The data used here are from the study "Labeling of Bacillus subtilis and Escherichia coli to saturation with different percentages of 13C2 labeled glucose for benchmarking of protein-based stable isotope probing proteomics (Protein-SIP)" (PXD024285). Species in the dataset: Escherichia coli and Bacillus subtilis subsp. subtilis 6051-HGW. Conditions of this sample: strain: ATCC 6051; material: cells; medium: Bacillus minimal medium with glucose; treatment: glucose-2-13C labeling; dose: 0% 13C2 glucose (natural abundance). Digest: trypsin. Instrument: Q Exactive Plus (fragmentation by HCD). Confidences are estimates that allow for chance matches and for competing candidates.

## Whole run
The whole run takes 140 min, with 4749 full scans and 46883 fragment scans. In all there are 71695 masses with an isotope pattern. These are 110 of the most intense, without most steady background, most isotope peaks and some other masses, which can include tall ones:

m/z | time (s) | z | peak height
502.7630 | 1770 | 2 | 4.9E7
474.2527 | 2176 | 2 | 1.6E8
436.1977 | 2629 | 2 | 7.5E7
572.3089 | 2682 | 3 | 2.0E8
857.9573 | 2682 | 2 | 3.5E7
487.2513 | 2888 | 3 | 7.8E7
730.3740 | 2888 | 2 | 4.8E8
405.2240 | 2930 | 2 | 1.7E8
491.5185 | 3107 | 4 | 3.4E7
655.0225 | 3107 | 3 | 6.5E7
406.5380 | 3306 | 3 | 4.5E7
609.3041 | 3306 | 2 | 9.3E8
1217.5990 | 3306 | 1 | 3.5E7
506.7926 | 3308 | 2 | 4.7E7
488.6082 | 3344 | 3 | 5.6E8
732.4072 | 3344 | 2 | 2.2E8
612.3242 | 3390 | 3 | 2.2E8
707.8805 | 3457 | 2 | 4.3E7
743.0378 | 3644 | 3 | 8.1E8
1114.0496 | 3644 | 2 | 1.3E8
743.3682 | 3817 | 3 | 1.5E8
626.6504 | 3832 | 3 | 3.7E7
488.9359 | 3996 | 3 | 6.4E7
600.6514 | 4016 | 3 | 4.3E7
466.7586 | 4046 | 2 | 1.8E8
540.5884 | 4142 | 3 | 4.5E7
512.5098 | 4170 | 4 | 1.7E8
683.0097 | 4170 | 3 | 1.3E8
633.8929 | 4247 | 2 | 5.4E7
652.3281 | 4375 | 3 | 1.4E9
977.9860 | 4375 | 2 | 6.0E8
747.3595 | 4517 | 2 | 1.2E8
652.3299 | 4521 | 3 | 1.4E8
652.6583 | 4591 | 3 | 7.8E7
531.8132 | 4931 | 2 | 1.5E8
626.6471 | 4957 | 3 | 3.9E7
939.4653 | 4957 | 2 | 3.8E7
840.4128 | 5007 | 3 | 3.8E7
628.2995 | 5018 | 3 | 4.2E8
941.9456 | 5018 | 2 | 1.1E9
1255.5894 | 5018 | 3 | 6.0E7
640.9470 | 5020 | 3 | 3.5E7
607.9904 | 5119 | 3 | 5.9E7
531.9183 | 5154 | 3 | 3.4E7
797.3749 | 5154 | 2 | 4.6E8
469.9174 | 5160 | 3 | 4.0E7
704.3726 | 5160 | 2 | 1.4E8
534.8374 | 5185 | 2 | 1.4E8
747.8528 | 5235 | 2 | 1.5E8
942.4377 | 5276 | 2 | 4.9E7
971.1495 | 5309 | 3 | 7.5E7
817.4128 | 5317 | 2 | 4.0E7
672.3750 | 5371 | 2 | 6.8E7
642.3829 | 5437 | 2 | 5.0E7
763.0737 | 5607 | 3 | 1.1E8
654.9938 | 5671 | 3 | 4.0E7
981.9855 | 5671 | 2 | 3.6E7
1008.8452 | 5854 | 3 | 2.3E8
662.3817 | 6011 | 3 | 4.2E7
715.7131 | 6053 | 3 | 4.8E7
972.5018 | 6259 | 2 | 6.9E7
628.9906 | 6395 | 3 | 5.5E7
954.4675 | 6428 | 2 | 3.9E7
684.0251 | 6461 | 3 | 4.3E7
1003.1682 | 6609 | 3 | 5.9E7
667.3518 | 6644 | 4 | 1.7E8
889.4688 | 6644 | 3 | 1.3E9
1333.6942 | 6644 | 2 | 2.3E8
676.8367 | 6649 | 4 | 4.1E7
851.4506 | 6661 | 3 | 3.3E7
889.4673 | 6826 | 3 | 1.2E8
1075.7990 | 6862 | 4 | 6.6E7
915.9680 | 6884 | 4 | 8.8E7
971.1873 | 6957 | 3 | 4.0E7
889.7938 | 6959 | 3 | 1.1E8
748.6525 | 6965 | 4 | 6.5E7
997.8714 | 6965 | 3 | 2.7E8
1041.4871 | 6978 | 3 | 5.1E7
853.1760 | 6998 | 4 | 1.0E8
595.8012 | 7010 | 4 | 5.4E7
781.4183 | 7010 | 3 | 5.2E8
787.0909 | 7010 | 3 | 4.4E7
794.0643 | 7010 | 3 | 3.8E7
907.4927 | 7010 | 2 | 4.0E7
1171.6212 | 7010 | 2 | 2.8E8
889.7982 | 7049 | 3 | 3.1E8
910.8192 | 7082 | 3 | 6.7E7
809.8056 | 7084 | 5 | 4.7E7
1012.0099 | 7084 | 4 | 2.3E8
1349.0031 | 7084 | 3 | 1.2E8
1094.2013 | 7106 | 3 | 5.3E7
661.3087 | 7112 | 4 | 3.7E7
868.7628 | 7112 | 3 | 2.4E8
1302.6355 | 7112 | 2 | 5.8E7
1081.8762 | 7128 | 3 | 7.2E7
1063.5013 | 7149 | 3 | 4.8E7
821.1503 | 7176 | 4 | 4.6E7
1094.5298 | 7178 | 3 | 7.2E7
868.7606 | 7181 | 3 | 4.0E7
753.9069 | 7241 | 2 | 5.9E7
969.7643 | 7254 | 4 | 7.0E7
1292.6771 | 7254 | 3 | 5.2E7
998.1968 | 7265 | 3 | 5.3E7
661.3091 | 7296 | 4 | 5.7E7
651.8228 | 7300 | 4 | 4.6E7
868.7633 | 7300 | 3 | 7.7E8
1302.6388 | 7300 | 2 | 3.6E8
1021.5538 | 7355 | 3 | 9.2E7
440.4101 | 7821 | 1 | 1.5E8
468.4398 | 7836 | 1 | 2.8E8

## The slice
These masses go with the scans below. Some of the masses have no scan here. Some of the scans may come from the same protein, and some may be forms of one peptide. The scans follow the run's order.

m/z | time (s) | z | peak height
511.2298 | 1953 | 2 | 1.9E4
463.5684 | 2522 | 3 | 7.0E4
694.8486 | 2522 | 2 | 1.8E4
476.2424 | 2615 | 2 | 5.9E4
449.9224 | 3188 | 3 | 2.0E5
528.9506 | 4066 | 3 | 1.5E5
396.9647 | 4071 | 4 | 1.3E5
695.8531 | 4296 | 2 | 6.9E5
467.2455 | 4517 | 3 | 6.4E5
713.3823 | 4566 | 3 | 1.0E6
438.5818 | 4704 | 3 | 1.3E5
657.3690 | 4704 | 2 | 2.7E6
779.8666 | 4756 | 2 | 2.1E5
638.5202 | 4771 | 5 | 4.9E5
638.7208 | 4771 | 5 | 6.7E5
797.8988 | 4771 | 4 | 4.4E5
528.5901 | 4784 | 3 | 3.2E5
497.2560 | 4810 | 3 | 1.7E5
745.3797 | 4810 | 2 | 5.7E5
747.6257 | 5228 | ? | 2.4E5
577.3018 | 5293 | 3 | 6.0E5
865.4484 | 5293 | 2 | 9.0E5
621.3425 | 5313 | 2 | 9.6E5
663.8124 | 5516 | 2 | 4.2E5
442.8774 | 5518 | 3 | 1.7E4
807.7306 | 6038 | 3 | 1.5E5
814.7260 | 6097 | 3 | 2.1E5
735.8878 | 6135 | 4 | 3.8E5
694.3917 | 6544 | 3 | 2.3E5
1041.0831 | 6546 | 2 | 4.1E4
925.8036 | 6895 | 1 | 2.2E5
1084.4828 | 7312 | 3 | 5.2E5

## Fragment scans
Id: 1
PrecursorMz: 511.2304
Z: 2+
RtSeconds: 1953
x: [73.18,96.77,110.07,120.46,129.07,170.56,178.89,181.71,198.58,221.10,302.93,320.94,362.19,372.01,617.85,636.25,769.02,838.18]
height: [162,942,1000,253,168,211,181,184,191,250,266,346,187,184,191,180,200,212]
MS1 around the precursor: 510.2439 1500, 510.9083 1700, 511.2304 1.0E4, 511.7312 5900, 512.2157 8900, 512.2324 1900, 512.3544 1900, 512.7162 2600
Identified fragments: H immonium (110.07)
Putative peptide: QM(ox)YVHDGR (30%)

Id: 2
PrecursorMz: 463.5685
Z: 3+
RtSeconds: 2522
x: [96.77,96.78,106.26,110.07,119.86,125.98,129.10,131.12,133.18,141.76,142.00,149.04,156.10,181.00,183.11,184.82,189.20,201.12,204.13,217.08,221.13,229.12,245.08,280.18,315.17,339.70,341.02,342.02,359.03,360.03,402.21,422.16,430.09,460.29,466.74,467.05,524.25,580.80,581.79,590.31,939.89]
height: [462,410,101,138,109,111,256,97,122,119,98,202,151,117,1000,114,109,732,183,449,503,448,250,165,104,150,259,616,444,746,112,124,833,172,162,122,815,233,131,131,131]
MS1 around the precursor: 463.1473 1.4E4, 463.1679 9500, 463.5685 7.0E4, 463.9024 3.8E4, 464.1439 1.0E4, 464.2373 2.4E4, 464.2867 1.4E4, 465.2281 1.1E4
Identified fragments: y2 +GK (204.13); y4 +KQ (460.29); y5 2+ +V (280.18); y7 2+ +ED (402.21); y8 2+ +E (466.74); y9 2+ +D (524.25); y10 2+ +I (580.80); b2 +EV (229.12); y1-H2O (129.10); y3-NH3 (315.17); a2 (201.12)
Putative peptide: EVIDEEDVKQGK (99%)

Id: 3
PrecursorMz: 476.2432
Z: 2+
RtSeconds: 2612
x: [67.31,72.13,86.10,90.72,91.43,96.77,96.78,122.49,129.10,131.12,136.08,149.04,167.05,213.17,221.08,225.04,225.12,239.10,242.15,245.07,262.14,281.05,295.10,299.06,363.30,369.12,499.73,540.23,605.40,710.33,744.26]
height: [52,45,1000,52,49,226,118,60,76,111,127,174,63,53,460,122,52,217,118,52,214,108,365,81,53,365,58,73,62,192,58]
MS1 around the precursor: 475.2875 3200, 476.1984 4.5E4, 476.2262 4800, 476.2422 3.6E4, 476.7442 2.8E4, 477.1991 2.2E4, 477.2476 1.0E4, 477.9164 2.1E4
Identified fragments: y2 +DK (262.14); y4 +YD (540.23); y6 +AV (710.33); b2 +IQ (242.15); y1-H2O (129.10); b2-NH3 (225.12); L/I immonium (86.10); Y immonium (136.08)
Putative peptide: IQAVYDDK (90%)

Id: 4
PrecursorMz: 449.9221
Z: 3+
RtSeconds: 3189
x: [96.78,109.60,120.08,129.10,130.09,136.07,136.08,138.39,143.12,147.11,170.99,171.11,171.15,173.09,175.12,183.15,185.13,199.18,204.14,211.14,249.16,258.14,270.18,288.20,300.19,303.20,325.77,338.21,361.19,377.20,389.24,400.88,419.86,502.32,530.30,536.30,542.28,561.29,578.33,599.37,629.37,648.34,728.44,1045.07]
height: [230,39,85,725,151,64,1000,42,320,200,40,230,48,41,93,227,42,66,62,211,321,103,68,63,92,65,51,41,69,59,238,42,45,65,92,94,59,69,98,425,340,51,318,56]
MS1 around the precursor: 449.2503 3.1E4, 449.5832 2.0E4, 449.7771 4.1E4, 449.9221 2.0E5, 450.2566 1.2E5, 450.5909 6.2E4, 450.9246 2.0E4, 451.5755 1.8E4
Identified fragments: y1 +K (147.11); y3 +LE (389.24); y4 +L (502.32); y5 +P (599.37); y5 2+ (300.19); y9 2+ (536.30); b5 (648.34); y1-H2O (129.10); y1-NH3 (130.09); y2-H2O (258.14); a2 (249.16); internal-PL-CO (183.15); internal-PL (211.14); Y immonium (136.08)
Putative peptide: YLKDQTPLLEK (99%)

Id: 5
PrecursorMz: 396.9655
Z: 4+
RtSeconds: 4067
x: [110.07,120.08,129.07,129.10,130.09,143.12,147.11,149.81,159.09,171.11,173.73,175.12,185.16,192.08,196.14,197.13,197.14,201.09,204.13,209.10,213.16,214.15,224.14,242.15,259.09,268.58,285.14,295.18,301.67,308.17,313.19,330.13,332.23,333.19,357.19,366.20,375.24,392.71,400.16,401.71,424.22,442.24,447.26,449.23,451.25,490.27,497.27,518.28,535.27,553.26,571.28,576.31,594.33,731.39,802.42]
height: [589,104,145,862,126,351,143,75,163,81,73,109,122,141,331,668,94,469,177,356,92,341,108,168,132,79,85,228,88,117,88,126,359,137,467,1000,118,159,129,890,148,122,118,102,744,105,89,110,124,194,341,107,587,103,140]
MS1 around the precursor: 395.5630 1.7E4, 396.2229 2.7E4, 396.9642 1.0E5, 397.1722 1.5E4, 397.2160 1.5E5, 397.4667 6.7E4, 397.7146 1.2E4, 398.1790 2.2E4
Identified fragments: y1 +K (147.11); y2 +G (204.13); y3 +K (332.23); y4 +D (447.26); y5 +F (594.33); y6 +H (731.39); y6 2+ (366.20); y7 +A (802.42); y7 2+ (401.71); y8 2+ +V (451.25); b2 +QI (242.15); b3 +A (313.19); b4 +E (442.24); b5 +E (571.28); y1-H2O (129.10); y1-NH3 (130.09); y5-H2O (576.31); y6-H2O 2+ (357.19); b2-H2O (224.14); b3-H2O (295.18); b4-H2O (424.22); b5-H2O (553.26); a2 (214.15); parent-NH3 4+ (392.71); internal-VA-CO (143.12); internal-VA (171.11); internal-IV-CO (185.16); internal-AE (201.09); internal-AH (209.10); internal-IV (213.16); internal-EE (259.09); internal-HF (285.14); internal-VAH (308.17); internal-AEE (330.13); internal-HFD (400.16); H immonium (110.07); F immonium (120.08)
Putative peptide: QIAEEIVAHFDKGK (99%)

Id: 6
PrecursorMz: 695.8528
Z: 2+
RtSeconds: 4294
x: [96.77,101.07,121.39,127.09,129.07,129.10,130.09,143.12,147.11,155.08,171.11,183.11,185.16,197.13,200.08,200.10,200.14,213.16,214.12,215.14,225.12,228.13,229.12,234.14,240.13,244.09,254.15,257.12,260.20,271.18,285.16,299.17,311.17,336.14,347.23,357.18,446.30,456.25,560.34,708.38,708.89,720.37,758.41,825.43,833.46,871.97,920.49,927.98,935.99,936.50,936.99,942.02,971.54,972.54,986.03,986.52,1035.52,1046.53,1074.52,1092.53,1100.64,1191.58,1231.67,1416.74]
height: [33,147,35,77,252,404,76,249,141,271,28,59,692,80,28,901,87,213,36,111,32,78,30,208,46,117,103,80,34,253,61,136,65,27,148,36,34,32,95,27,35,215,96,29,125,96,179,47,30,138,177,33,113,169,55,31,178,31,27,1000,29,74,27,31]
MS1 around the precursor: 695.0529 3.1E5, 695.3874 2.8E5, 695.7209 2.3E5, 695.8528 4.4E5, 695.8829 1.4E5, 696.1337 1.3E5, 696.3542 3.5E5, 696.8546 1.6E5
Identified fragments: y1 +K (147.11); y2 +S (234.14); y3 +L (347.23); y4 +V (446.30); y5 +N (560.34); y6 +C(cam) (720.37); y7 +L (833.46); y8 +S (920.49); y9 +D (1035.52); y10 +G (1092.53); b2 +GA (129.07); b3 +A (200.10); b4 +V (299.17); y1-H2O (129.10); y1-NH3 (130.09); y10-H2O (1074.52); a2 (101.07); a4 (271.18); internal-AV-CO (143.12); internal-AV (171.11); internal-VL-CO (185.16); internal-VL (213.16); internal-NV (214.12); internal-AVG (228.13)
Putative peptide: GAAVGDSLC(cam)NVLSK (99%)

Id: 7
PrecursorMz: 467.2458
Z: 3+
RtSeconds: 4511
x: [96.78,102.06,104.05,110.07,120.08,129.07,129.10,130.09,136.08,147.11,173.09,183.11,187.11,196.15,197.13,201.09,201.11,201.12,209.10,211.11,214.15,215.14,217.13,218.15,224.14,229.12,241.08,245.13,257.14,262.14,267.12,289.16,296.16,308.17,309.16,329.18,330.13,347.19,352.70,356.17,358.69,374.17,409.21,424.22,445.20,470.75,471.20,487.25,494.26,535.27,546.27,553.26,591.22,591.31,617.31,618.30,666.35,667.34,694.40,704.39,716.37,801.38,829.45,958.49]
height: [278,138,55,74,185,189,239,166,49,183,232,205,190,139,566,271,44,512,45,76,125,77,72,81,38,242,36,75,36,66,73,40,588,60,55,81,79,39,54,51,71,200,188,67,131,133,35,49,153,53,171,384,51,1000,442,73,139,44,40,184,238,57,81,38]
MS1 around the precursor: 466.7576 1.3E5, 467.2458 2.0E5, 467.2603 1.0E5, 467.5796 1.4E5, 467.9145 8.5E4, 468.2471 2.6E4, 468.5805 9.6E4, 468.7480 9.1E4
Relative to scan 5, this peptide measures about 185.12 Da lighter. Shared peaks include that scan's y1. Moved by the same mass, divided by the ion's charge: scan 5's y4 to 262.14 (y2 here), y5 to 409.21 (y3 here), y6 to 546.27 (y4 here), y7 to 617.31 (y5 here), y7 2+ to 309.16 (y5 2+ here).
Identified fragments: y1 +K (147.11); y2 +D (262.14); y3 +F (409.21); y4 +H (546.27); y5 +A (617.31); y5 2+ (309.16); y6 +V (716.37); y6 2+ (358.69); y7 +I (829.45); y8 +E (958.49); y1-H2O (129.10); y1-NH3 (130.09); y8-H2O 2+ (470.75); y9-H2O 2+ (535.27); b2-H2O (224.14); b3-NH3 (296.16); b4-H2O (424.22); b5-H2O (553.26); b6-H2O (666.35); b9-H2O 2+ (487.25); b11-H2O 2+ (618.30); a2 (214.15); internal-VAH (308.17); internal-AEE (330.13); internal-AHFD (471.20); E immonium (102.06); H immonium (110.07); F immonium (120.08)
Putative peptide: QIAEEIVAHFDK (99%)
Apparently also in the isolation window: EVLPFEAK (2+, m/z 466.76): y2 (218.15); b2 (229.12); y3 (347.19); y4 (494.26); y5 (591.31); y6 (704.39)

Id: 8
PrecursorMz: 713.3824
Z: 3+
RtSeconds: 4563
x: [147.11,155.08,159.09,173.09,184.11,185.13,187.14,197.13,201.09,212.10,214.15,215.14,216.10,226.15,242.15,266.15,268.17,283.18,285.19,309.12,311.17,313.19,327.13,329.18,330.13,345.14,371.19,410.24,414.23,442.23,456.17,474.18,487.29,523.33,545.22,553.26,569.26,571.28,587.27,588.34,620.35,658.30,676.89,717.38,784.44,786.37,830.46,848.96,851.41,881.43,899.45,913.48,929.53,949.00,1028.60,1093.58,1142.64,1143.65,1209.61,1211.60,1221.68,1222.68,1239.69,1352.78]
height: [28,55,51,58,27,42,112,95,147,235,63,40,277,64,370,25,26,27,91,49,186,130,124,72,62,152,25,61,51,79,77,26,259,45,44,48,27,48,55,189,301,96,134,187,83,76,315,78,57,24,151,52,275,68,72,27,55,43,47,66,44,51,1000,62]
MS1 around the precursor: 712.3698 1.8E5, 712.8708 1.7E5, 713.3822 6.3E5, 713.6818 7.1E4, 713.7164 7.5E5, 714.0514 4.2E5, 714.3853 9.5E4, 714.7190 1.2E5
Identified fragments: y1 +K (147.11); y4 +PKD (487.29); y5 +T (588.34); y6 +E (717.38); y7 +L (830.46); y8 +V (929.53); y9 +V (1028.60); y10 +N (1142.64); y11 +P (1239.69); y11 2+ (620.35); y12 +I (1352.78); y12 2+ (676.89); y14 2+ +SQ (784.44); y15 2+ +E (848.96); y16 2+ +E (913.48); y17 2+ +A (949.00); b3 +AGL (242.15); b4 +A (313.19); b5 +E (442.23); b6 +E (571.28); b7 +S (658.30); b8 +Q (786.37); b9 +I (899.45); b12 +PNV (1209.61); y11-H2O (1221.68); y11-NH3 (1222.68); b6-H2O (553.26); b9-H2O (881.43); a3 (214.15); a4 (285.19); a5 (414.23); internal-AE-CO (173.09); internal-PN-CO (184.11); internal-LA (185.13); internal-AE (201.09); internal-PN (212.10); internal-SQ (216.10); internal-PK (226.15); internal-PNV (311.17); internal-ESQ-H2O (327.13); internal-SQI (329.18); internal-AEE (330.13); internal-ESQ (345.14); internal-GLAE (371.19); internal-PNVV (410.24); internal-EESQ (474.18); internal-PNVVL (523.33)
Putative peptide: AGLAEESQIPNVVLETPKDK (99%)

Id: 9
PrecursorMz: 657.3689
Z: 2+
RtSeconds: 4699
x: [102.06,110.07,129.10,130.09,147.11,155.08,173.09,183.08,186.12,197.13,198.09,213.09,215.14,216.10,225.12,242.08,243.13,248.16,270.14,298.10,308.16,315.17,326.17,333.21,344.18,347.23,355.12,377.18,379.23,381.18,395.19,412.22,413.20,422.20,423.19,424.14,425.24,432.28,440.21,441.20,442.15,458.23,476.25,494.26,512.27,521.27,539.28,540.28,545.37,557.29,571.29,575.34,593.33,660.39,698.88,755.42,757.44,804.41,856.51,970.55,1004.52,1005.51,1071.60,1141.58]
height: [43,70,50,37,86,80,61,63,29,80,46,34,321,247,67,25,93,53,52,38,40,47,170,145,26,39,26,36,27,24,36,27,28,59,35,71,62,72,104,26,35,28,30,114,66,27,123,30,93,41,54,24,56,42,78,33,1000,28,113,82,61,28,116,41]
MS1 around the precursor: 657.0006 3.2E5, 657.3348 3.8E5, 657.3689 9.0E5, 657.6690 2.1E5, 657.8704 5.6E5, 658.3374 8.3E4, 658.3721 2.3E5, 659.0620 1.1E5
Identified fragments: y1 +K (147.11); y3 +SV (333.21); y4 +V (432.28); y5 +I (545.37); y6 +D (660.39); y7 +P (757.44); y7 2+ (379.23); y8 +V (856.51); y9 +N (970.55); y10 +T (1071.60); b2 +EL (243.13); b3 +T (344.18); b4 +N (458.23); b5 +V (557.29); y1-H2O (129.10); y1-NH3 (130.09); b2-H2O (225.12); b3-H2O (326.17); b4-H2O (440.21); b4-NH3 (441.20); b5-H2O (539.28); a1 (102.06); a2 (215.14); internal-VP (197.13); internal-TN-H2O (198.09); internal-PD (213.09); internal-TN (216.10); internal-TNV (315.17); internal-TNVP (412.22); internal-VPDI (425.24); internal-PDIVS (512.27)
Putative peptide: ELTNVPDIVSVK (99%)

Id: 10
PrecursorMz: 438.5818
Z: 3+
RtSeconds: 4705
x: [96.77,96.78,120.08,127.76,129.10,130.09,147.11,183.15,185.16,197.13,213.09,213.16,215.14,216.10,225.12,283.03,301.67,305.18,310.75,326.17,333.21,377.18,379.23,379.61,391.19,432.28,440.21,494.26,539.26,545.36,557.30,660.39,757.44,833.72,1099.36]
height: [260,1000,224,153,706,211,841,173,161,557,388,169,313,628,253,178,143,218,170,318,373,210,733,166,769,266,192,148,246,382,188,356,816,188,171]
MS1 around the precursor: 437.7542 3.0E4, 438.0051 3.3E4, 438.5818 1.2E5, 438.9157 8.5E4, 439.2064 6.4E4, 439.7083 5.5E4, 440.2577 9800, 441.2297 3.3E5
Same neutral mass as scan 9, at another charge and at about the same time. Recurring here: that scan's b5, y1, y3, y4, y5, y6, y7 and y7 2+.
Identified fragments: y1 +K (147.11); y3 +SV (333.21); y4 +V (432.28); y5 +I (545.36); y6 +D (660.39); y7 +P (757.44); y7 2+ (379.23); b5 (557.30); y1-H2O (129.10); y1-NH3 (130.09); b2-H2O (225.12); b3-H2O (326.17); b4-H2O (440.21); a2 (215.14); internal-IV-CO (185.16); internal-VP (197.13); internal-PD (213.09); internal-IV (213.16); internal-TN (216.10)
Putative peptide: ELTNVPDIVSVK (99%)

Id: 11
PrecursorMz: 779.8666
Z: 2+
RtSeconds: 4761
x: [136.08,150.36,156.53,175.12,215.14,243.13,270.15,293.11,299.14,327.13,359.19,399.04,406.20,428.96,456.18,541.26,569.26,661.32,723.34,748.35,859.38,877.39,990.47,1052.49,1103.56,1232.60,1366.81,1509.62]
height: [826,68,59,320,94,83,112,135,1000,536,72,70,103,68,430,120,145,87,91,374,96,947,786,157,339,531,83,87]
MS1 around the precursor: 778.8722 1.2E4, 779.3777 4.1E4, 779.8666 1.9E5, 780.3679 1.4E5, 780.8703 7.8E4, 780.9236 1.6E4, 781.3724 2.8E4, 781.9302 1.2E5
Identified fragments: y1 +R (175.12); y5 (661.32); y6 +S (748.35); y7 +E (877.39); y8 +I (990.47); y9 +L (1103.56); y10 +E (1232.60); b2 +YY (327.13); b3 +E (456.18); b4 +L (569.26); y7-H2O (859.38); a2 (299.14); a4 (541.26); internal-EL-CO (215.14); internal-EL (243.13); internal-YE (293.11); internal-YEL (406.20); Y immonium (136.08)
Putative peptide: YYELIESEELDR (99%)

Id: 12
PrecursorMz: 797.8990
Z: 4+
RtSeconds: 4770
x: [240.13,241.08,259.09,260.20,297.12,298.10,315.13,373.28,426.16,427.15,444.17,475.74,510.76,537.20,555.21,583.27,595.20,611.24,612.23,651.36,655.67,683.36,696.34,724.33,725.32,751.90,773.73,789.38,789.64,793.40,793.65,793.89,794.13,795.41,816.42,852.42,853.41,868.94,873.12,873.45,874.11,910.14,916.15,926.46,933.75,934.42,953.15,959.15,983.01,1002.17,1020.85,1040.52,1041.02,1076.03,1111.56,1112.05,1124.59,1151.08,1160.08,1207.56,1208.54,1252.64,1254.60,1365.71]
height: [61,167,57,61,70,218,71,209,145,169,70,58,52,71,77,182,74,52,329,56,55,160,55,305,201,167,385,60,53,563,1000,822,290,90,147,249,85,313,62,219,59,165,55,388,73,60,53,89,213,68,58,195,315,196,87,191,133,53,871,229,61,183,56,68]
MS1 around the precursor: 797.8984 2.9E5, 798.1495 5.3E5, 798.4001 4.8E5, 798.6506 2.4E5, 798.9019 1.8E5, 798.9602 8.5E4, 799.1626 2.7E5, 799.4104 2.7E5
Identified fragments: y2 +LK (260.20); y3 +L (373.28); y5 +YD (651.36); y9 (1124.59); y10 +Q (1252.64); y11 +I (1365.71); y11 2+ (683.36); y12 2+ +H (751.90); y13 2+ +S (795.41); y14 2+ +F (868.94); y15 2+ +D (926.46); y16 2+ +L (983.01); y16 3+ (655.67); y17 2+ +D (1040.52); y18 2+ +A (1076.03); y19 2+ +A (1111.56); y20 2+ +P (1160.08); y20 3+ (773.73); y21 3+ +K (816.42); y23 3+ +GL (873.12); y27 3+ (1020.85); b3 +QGE (315.13); b4 +E (444.17); y20-H2O 2+ (1151.08); b3-H2O (297.12); b3-NH3 (298.10); b4-H2O (426.16); b4-NH3 (427.15); b5-NH3 (555.21); b6-H2O (611.24); b6-NH3 (612.23); b7-H2O (724.33); b7-NH3 (725.32); b8-H2O (852.42); b8-NH3 (853.41); b9-NH3 2+ (475.74); b10-H2O 2+ (510.76); b12-NH3 (1207.56); parent-H2O 4+ (793.40); parent-NH3 4+ (793.65); internal-PAA (240.13); internal-EE-H2O (241.08); internal-EE (259.09); internal-PAADLD (583.27); parent-NH3 4+ M+1 (793.89); y17 2+ M+1 (1041.02); y19 2+ M+1 (1112.05)
Putative peptide: QGEEQGLKPAADLDFSHIQSEKEYDLLK (99%)

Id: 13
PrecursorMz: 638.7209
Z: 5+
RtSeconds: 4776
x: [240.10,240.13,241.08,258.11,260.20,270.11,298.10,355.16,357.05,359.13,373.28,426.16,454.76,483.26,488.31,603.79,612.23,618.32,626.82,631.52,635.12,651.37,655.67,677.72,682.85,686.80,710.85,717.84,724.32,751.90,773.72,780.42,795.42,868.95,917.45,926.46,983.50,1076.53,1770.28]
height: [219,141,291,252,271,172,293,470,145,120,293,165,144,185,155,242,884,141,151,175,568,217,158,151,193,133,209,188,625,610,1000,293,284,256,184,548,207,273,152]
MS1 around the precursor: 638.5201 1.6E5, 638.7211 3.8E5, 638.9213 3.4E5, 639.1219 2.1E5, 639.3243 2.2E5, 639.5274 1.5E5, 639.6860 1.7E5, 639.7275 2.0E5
Identified fragments: y2 +LK (260.20); y3 +L (373.28); y4 +D (488.31); y5 +Y (651.37); y6 +E (780.42); y7 2+ +K (454.76); y10 2+ +QSE (626.82); y12 2+ +HI (751.90); y13 2+ +S (795.42); y14 2+ +F (868.95); y15 2+ +D (926.46); y16 3+ +L (655.67); y20 3+ (773.72); b20 2+ (1076.53); y10-NH3 2+ (618.32); y15-H2O 2+ (917.45); b3-NH3 (298.10); b4-H2O (426.16); b6-NH3 (612.23); b7-H2O (724.32); b12-H2O 2+ (603.79); b14-H2O 2+ (717.84); parent-NH3 5+ (635.12); internal-EQ-H2O (240.10); internal-PAA (240.13); internal-EQ (258.11); internal-PAAD (355.16)
Putative peptide: QGEEQGLKPAADLDFSHIQSEKEYDLLK picked at isotope +1 (98%)

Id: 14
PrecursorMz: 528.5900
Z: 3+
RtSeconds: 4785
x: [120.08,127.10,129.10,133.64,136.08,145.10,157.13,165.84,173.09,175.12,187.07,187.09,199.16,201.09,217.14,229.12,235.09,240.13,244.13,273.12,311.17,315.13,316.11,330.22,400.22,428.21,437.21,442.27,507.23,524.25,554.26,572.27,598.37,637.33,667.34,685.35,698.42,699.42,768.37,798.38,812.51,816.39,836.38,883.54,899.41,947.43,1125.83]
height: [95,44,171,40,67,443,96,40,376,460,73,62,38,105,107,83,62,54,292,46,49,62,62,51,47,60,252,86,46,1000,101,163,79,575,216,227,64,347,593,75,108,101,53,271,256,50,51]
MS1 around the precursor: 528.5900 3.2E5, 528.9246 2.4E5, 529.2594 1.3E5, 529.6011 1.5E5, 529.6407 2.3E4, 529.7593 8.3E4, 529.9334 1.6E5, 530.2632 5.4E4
Identified fragments: y1 +R (175.12); y3 +FD (437.21); y4 +S (524.25); y5 +L (637.33); y6 +M (768.37); y7 +M (899.41); b6 (572.27); b7 +I (685.35); b8 +M (816.39); b9 +M (947.43); y2-NH3 (273.12); y4-NH3 (507.23); b2-H2O (240.13); b6-H2O (554.26); b7-H2O (667.34); b8-H2O (798.38); internal-EA-CO (173.09); internal-GE (187.07); internal-EA (201.09); internal-GGEA (315.13); F immonium (120.08)
Putative peptide: EKGGEAIMMLSFDR (99%)

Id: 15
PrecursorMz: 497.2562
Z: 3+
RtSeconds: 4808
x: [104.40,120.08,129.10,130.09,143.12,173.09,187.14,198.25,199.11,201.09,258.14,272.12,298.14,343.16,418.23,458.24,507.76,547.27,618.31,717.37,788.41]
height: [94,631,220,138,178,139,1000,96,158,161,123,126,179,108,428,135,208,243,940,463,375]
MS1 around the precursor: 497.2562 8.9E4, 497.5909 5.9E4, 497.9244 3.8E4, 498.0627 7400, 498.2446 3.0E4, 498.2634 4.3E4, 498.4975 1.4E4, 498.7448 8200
Identified fragments: y4 (418.23); y5 +E (547.27); y6 +A (618.31); y7 +V (717.37); y8 +A (788.41); y10 2+ +PE (507.76); y1-H2O (129.10); y1-NH3 (130.09); y2-H2O (258.14); b5-H2O (458.24); a2 (187.14); internal-EA-CO (173.09); internal-EA (201.09); internal-AEA (272.12); internal-PEA (298.14); internal-AEAA (343.16); F immonium (120.08)
Putative peptide: TIGGFPEAVAEAAEK (90%)

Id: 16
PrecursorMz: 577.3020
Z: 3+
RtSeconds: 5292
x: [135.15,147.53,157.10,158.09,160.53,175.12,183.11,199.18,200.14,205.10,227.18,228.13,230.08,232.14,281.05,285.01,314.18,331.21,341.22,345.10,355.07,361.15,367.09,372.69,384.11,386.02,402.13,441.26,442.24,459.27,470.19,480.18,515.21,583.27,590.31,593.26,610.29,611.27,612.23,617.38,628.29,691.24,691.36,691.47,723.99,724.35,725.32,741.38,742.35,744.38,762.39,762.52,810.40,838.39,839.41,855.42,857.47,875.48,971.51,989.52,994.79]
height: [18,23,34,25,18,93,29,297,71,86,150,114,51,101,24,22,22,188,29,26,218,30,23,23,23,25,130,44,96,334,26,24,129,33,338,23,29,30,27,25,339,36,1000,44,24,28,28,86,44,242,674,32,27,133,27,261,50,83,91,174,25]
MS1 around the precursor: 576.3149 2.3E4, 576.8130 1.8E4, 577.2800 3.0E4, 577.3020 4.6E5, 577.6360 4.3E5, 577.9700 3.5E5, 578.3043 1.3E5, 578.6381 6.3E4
Identified fragments: y1 +R (175.12); y2 +G (232.14); y3 +V (331.21); y4 +Q (459.27); y5 +M (590.31); y6 +T (691.36); y7 +A (762.39); y8 +I (875.48); y9 +N (989.52); b2 +IL (227.18); b6 (628.29); b7 +I (741.38); b8 +N (855.42); y1-NH3 (158.09); y3-NH3 (314.18); y4-H2O (441.26); y4-NH3 (442.24); y7-H2O (744.38); y7-H2O 2+ (372.69); y8-H2O (857.47); y9-H2O (971.51); b6-H2O (610.29); b6-NH3 (611.27); b7-NH3 (724.35); b8-NH3 (838.39); a2 (199.18); internal-VG (157.10); internal-IN-CO (200.14); internal-IN (228.13); internal-DN (230.08); internal-INI (341.22); internal-DND (345.10); internal-TMQ (361.15); internal-GDND (402.13)
Putative peptide: ILGDNDINIATMQVGR (99%)

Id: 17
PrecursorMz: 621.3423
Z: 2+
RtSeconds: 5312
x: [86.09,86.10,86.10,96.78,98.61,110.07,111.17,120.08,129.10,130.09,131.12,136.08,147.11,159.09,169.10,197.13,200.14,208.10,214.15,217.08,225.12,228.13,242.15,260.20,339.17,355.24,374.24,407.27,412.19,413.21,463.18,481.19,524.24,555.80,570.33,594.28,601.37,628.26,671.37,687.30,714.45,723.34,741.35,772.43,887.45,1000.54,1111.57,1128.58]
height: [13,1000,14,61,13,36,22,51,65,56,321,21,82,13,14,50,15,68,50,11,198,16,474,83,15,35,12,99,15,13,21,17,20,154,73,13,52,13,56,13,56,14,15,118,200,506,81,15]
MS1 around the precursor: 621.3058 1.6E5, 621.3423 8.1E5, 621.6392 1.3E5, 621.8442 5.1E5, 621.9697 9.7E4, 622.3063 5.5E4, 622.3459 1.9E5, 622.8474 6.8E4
Identified fragments: y1 +K (147.11); y2 +L (260.20); y3 +F (407.27); y4 +Y (570.33); y5 +T (671.37); y6 +T (772.43); y7 +D (887.45); y8 +L (1000.54); b2 +IQ (242.15); b3 +L (355.24); y1-H2O (129.10); y1-NH3 (130.09); y9-NH3 (1111.57); y9-H2O 2+ (555.80); b2-NH3 (225.12); a2 (214.15); internal-DT (217.08); internal-TYF (412.19); internal-DTTY (481.19); L/I immonium (86.10); F immonium (120.08); Y immonium (136.08)
Putative peptide: IQLDTTYFLK (99%)

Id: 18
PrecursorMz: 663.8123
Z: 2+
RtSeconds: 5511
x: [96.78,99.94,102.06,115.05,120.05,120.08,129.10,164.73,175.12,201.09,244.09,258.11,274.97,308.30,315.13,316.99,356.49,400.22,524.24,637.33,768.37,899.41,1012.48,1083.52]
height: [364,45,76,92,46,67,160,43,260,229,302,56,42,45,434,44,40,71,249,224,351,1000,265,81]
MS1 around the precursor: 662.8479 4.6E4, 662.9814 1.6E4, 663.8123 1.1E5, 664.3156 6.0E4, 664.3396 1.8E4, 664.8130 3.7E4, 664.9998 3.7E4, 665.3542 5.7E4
Relative to scan 14, the neutral mass is about 257.14 Da lighter. Recurring here: that scan's y1, y4, y5, y6 and y7. Shifted by that mass: that scan's b6 to 315.13 (b4 here).
Identified fragments: y1 +R (175.12); y4 +SFD (524.24); y5 +L (637.33); y6 +M (768.37); y7 +M (899.41); b2 +GG (115.05); b3 +E (244.09); b4 +A (315.13); internal-EA (201.09); internal-GEA (258.11); E immonium (102.06); F immonium (120.08)
Putative peptide: GGEAIMMLSFDR (99%)

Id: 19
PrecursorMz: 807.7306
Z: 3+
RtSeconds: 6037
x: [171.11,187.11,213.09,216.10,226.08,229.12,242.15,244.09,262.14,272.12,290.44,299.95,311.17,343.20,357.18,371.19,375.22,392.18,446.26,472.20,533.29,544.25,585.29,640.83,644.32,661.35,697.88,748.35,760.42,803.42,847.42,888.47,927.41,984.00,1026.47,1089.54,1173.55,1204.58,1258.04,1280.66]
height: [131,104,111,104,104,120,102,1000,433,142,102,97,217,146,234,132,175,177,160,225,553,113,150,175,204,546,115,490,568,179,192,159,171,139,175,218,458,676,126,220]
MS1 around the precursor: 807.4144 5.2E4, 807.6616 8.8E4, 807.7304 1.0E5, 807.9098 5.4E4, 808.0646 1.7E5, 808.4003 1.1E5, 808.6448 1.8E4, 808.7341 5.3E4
Identified fragments: y2 +DK (262.14); y3 +I (375.22); y4 +A (446.26); y5 +S (533.29); y6 +Q (661.35); y7 +V (760.42); y8 +Q (888.47); y10 +SN (1089.54); y11 +D (1204.58); b2 +DQ (244.09); b3 +L (357.18); b4 +D (472.20); b5 +L (585.29); b6 +Y (748.35); b7 +V (847.42); y6-NH3 (644.32); b2-H2O (226.08); a2 (216.10); internal-LD (229.12); internal-QL (242.15); internal-VGD (272.12); internal-VVGD (371.19); internal-DLY (392.18)
Putative peptide: DQLDLYVVGDVDSNQVQSAIDK (99%)

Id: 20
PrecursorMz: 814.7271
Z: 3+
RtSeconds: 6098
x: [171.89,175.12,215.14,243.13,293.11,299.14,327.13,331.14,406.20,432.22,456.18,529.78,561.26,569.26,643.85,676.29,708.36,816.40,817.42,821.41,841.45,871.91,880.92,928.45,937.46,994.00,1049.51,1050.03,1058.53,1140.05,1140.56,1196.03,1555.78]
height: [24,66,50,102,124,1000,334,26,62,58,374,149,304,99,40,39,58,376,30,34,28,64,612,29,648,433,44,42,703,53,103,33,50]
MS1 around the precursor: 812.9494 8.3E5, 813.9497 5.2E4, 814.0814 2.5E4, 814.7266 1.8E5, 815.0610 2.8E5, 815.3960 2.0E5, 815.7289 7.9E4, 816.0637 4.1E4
Relative to scan 11, this peptide measures about 883.44 Da heavier. The peaks in common include that scan's b2, b3, b4 and y1.
Identified fragments: y1 +R (175.12); y4 +GAE (432.22); y5 +E (561.26); y6 +D (676.29); y9 2+ +RIL (529.78); y11 2+ +LD (643.85); y12 2+ +E (708.36); y14 2+ +SE (816.40); y15 2+ +E (880.92); y16 2+ +I (937.46); y17 2+ +L (994.00); y18 2+ +E (1058.53); y19 2+ +Y (1140.05); b2 +YY (327.13); b3 +E (456.18); b4 +L (569.26); y15-H2O 2+ (871.91); y16-H2O 2+ (928.45); y18-H2O 2+ (1049.51); y18-NH3 2+ (1050.03); a2 (299.14); internal-EL-CO (215.14); internal-EL (243.13); internal-YE (293.11); internal-YEL (406.20)
Putative peptide: YYELIESEELDRILDEGAER (99%)

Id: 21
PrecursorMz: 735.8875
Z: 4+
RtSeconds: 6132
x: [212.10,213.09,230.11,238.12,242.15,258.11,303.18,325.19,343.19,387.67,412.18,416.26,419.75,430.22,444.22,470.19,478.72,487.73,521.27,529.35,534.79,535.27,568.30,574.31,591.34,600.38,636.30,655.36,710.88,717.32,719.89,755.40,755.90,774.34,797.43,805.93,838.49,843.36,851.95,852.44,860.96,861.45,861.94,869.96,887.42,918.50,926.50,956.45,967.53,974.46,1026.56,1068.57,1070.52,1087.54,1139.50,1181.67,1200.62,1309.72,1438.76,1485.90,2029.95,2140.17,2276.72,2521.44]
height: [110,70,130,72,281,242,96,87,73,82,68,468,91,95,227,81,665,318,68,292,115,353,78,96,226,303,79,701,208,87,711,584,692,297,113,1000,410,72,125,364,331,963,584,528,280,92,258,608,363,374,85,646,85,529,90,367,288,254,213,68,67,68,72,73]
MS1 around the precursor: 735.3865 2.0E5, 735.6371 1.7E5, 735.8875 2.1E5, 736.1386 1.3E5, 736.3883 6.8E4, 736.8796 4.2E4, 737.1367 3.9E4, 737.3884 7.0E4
Identified fragments: no ion series assigned
Putative peptide: unidentified

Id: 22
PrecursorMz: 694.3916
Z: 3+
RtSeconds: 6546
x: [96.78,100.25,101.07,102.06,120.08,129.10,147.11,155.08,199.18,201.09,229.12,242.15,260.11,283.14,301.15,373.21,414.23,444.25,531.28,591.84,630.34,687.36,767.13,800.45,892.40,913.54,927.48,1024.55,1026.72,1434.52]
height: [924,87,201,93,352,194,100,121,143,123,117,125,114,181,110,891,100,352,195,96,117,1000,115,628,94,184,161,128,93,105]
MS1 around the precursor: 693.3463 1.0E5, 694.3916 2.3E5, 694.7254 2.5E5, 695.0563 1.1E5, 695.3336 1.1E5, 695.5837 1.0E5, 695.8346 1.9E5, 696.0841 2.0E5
Identified fragments: y1 +K (147.11); y3 +PE (373.21); y4 +A (444.25); y5 +S (531.28); y6 +V (630.34); y7 +G (687.36); y8 +I (800.45); y9 +L (913.54); b3 +ATQ (301.15); b4 +I (414.23); b9 (927.48); y1-H2O (129.10); y10-NH3 (1024.55); b2-H2O (155.08); b3-H2O (283.14); internal-QI (242.15); Q immonium (101.07); E immonium (102.06)
Putative peptide: ATQITLNNALQLIGVSAPEK (99%)

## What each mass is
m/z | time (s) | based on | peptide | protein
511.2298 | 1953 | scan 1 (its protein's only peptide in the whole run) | QM(ox)YVHDGR (only a guess) | ykwB, if the peptide is right (rests on one peptide)
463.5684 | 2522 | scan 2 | EVIDEEDVKQGK | ymfF
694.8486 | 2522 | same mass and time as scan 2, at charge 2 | EVIDEEDVKQGK | ymfF
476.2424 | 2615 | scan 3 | IQAVYDDK | ymfF
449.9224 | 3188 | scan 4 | YLKDQTPLLEK | ymfF
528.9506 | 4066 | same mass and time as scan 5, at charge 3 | QIAEEIVAHFDKGK | argS
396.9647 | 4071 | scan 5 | QIAEEIVAHFDKGK | argS
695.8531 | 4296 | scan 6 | GAAVGDSLC(cam)NVLSK | argS
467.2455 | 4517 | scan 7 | QIAEEIVAHFDK | argS
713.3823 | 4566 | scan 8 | AGLAEESQIPNVVLETPKDK | argS
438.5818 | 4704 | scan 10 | ELTNVPDIVSVK | serA
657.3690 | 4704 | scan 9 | ELTNVPDIVSVK | serA
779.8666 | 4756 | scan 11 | YYELIESEELDR | trpS
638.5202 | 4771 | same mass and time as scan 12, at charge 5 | QGEEQGLKPAADLDFSHIQSEKEYDLLK | argS
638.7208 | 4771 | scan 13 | QGEEQGLKPAADLDFSHIQSEKEYDLLK picked at isotope +1 | argS
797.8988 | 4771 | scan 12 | QGEEQGLKPAADLDFSHIQSEKEYDLLK | argS
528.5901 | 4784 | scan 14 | EKGGEAIMMLSFDR | serA
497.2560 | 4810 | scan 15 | TIGGFPEAVAEAAEK | argS
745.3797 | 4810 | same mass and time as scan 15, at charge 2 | TIGGFPEAVAEAAEK | argS
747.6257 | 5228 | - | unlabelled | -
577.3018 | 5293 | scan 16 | ILGDNDINIATMQVGR | serA
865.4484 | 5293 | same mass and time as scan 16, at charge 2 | ILGDNDINIATMQVGR | serA
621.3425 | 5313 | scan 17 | IQLDTTYFLK | ymfF
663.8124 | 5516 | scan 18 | GGEAIMMLSFDR | serA
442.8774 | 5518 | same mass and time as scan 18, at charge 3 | GGEAIMMLSFDR | serA
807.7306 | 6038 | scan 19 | DQLDLYVVGDVDSNQVQSAIDK | ymfF
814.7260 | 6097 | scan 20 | YYELIESEELDRILDEGAER | trpS
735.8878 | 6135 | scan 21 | unlabelled | -
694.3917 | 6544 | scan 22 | ATQITLNNALQLIGVSAPEK | argS
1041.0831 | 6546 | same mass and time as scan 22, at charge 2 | ATQITLNNALQLIGVSAPEK | argS
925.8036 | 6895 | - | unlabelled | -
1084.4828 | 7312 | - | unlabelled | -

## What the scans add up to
- Scans 2, 3, 4, 17 and 19: 5 peptides of Probable inactive metalloprotease YmfF (ymfF, O31764). These scans cover residues 101-111, 146-153, 201-222, 247-258 and 411-420 of its 426 residues.
- Scans 5, 6, 7, 8, 12, 13, 15 and 22: 7 peptides of Arginine--tRNA ligase (argS, P46906). These scans cover residues 22-41, 64-77, 145-158, 450-492 and 536-555 of its 556 residues.
- Scans 9, 10, 14, 16 and 18: 4 peptides of D-3-phosphoglycerate dehydrogenase (serA, P35136). These scans cover residues 470-485, 487-500 and 509-520 of its 525 residues.
- Scans 11 and 20: 2 peptides of Tryptophan--tRNA ligase (trpS, P21656). These scans cover residues 288-307 of its 330 residues.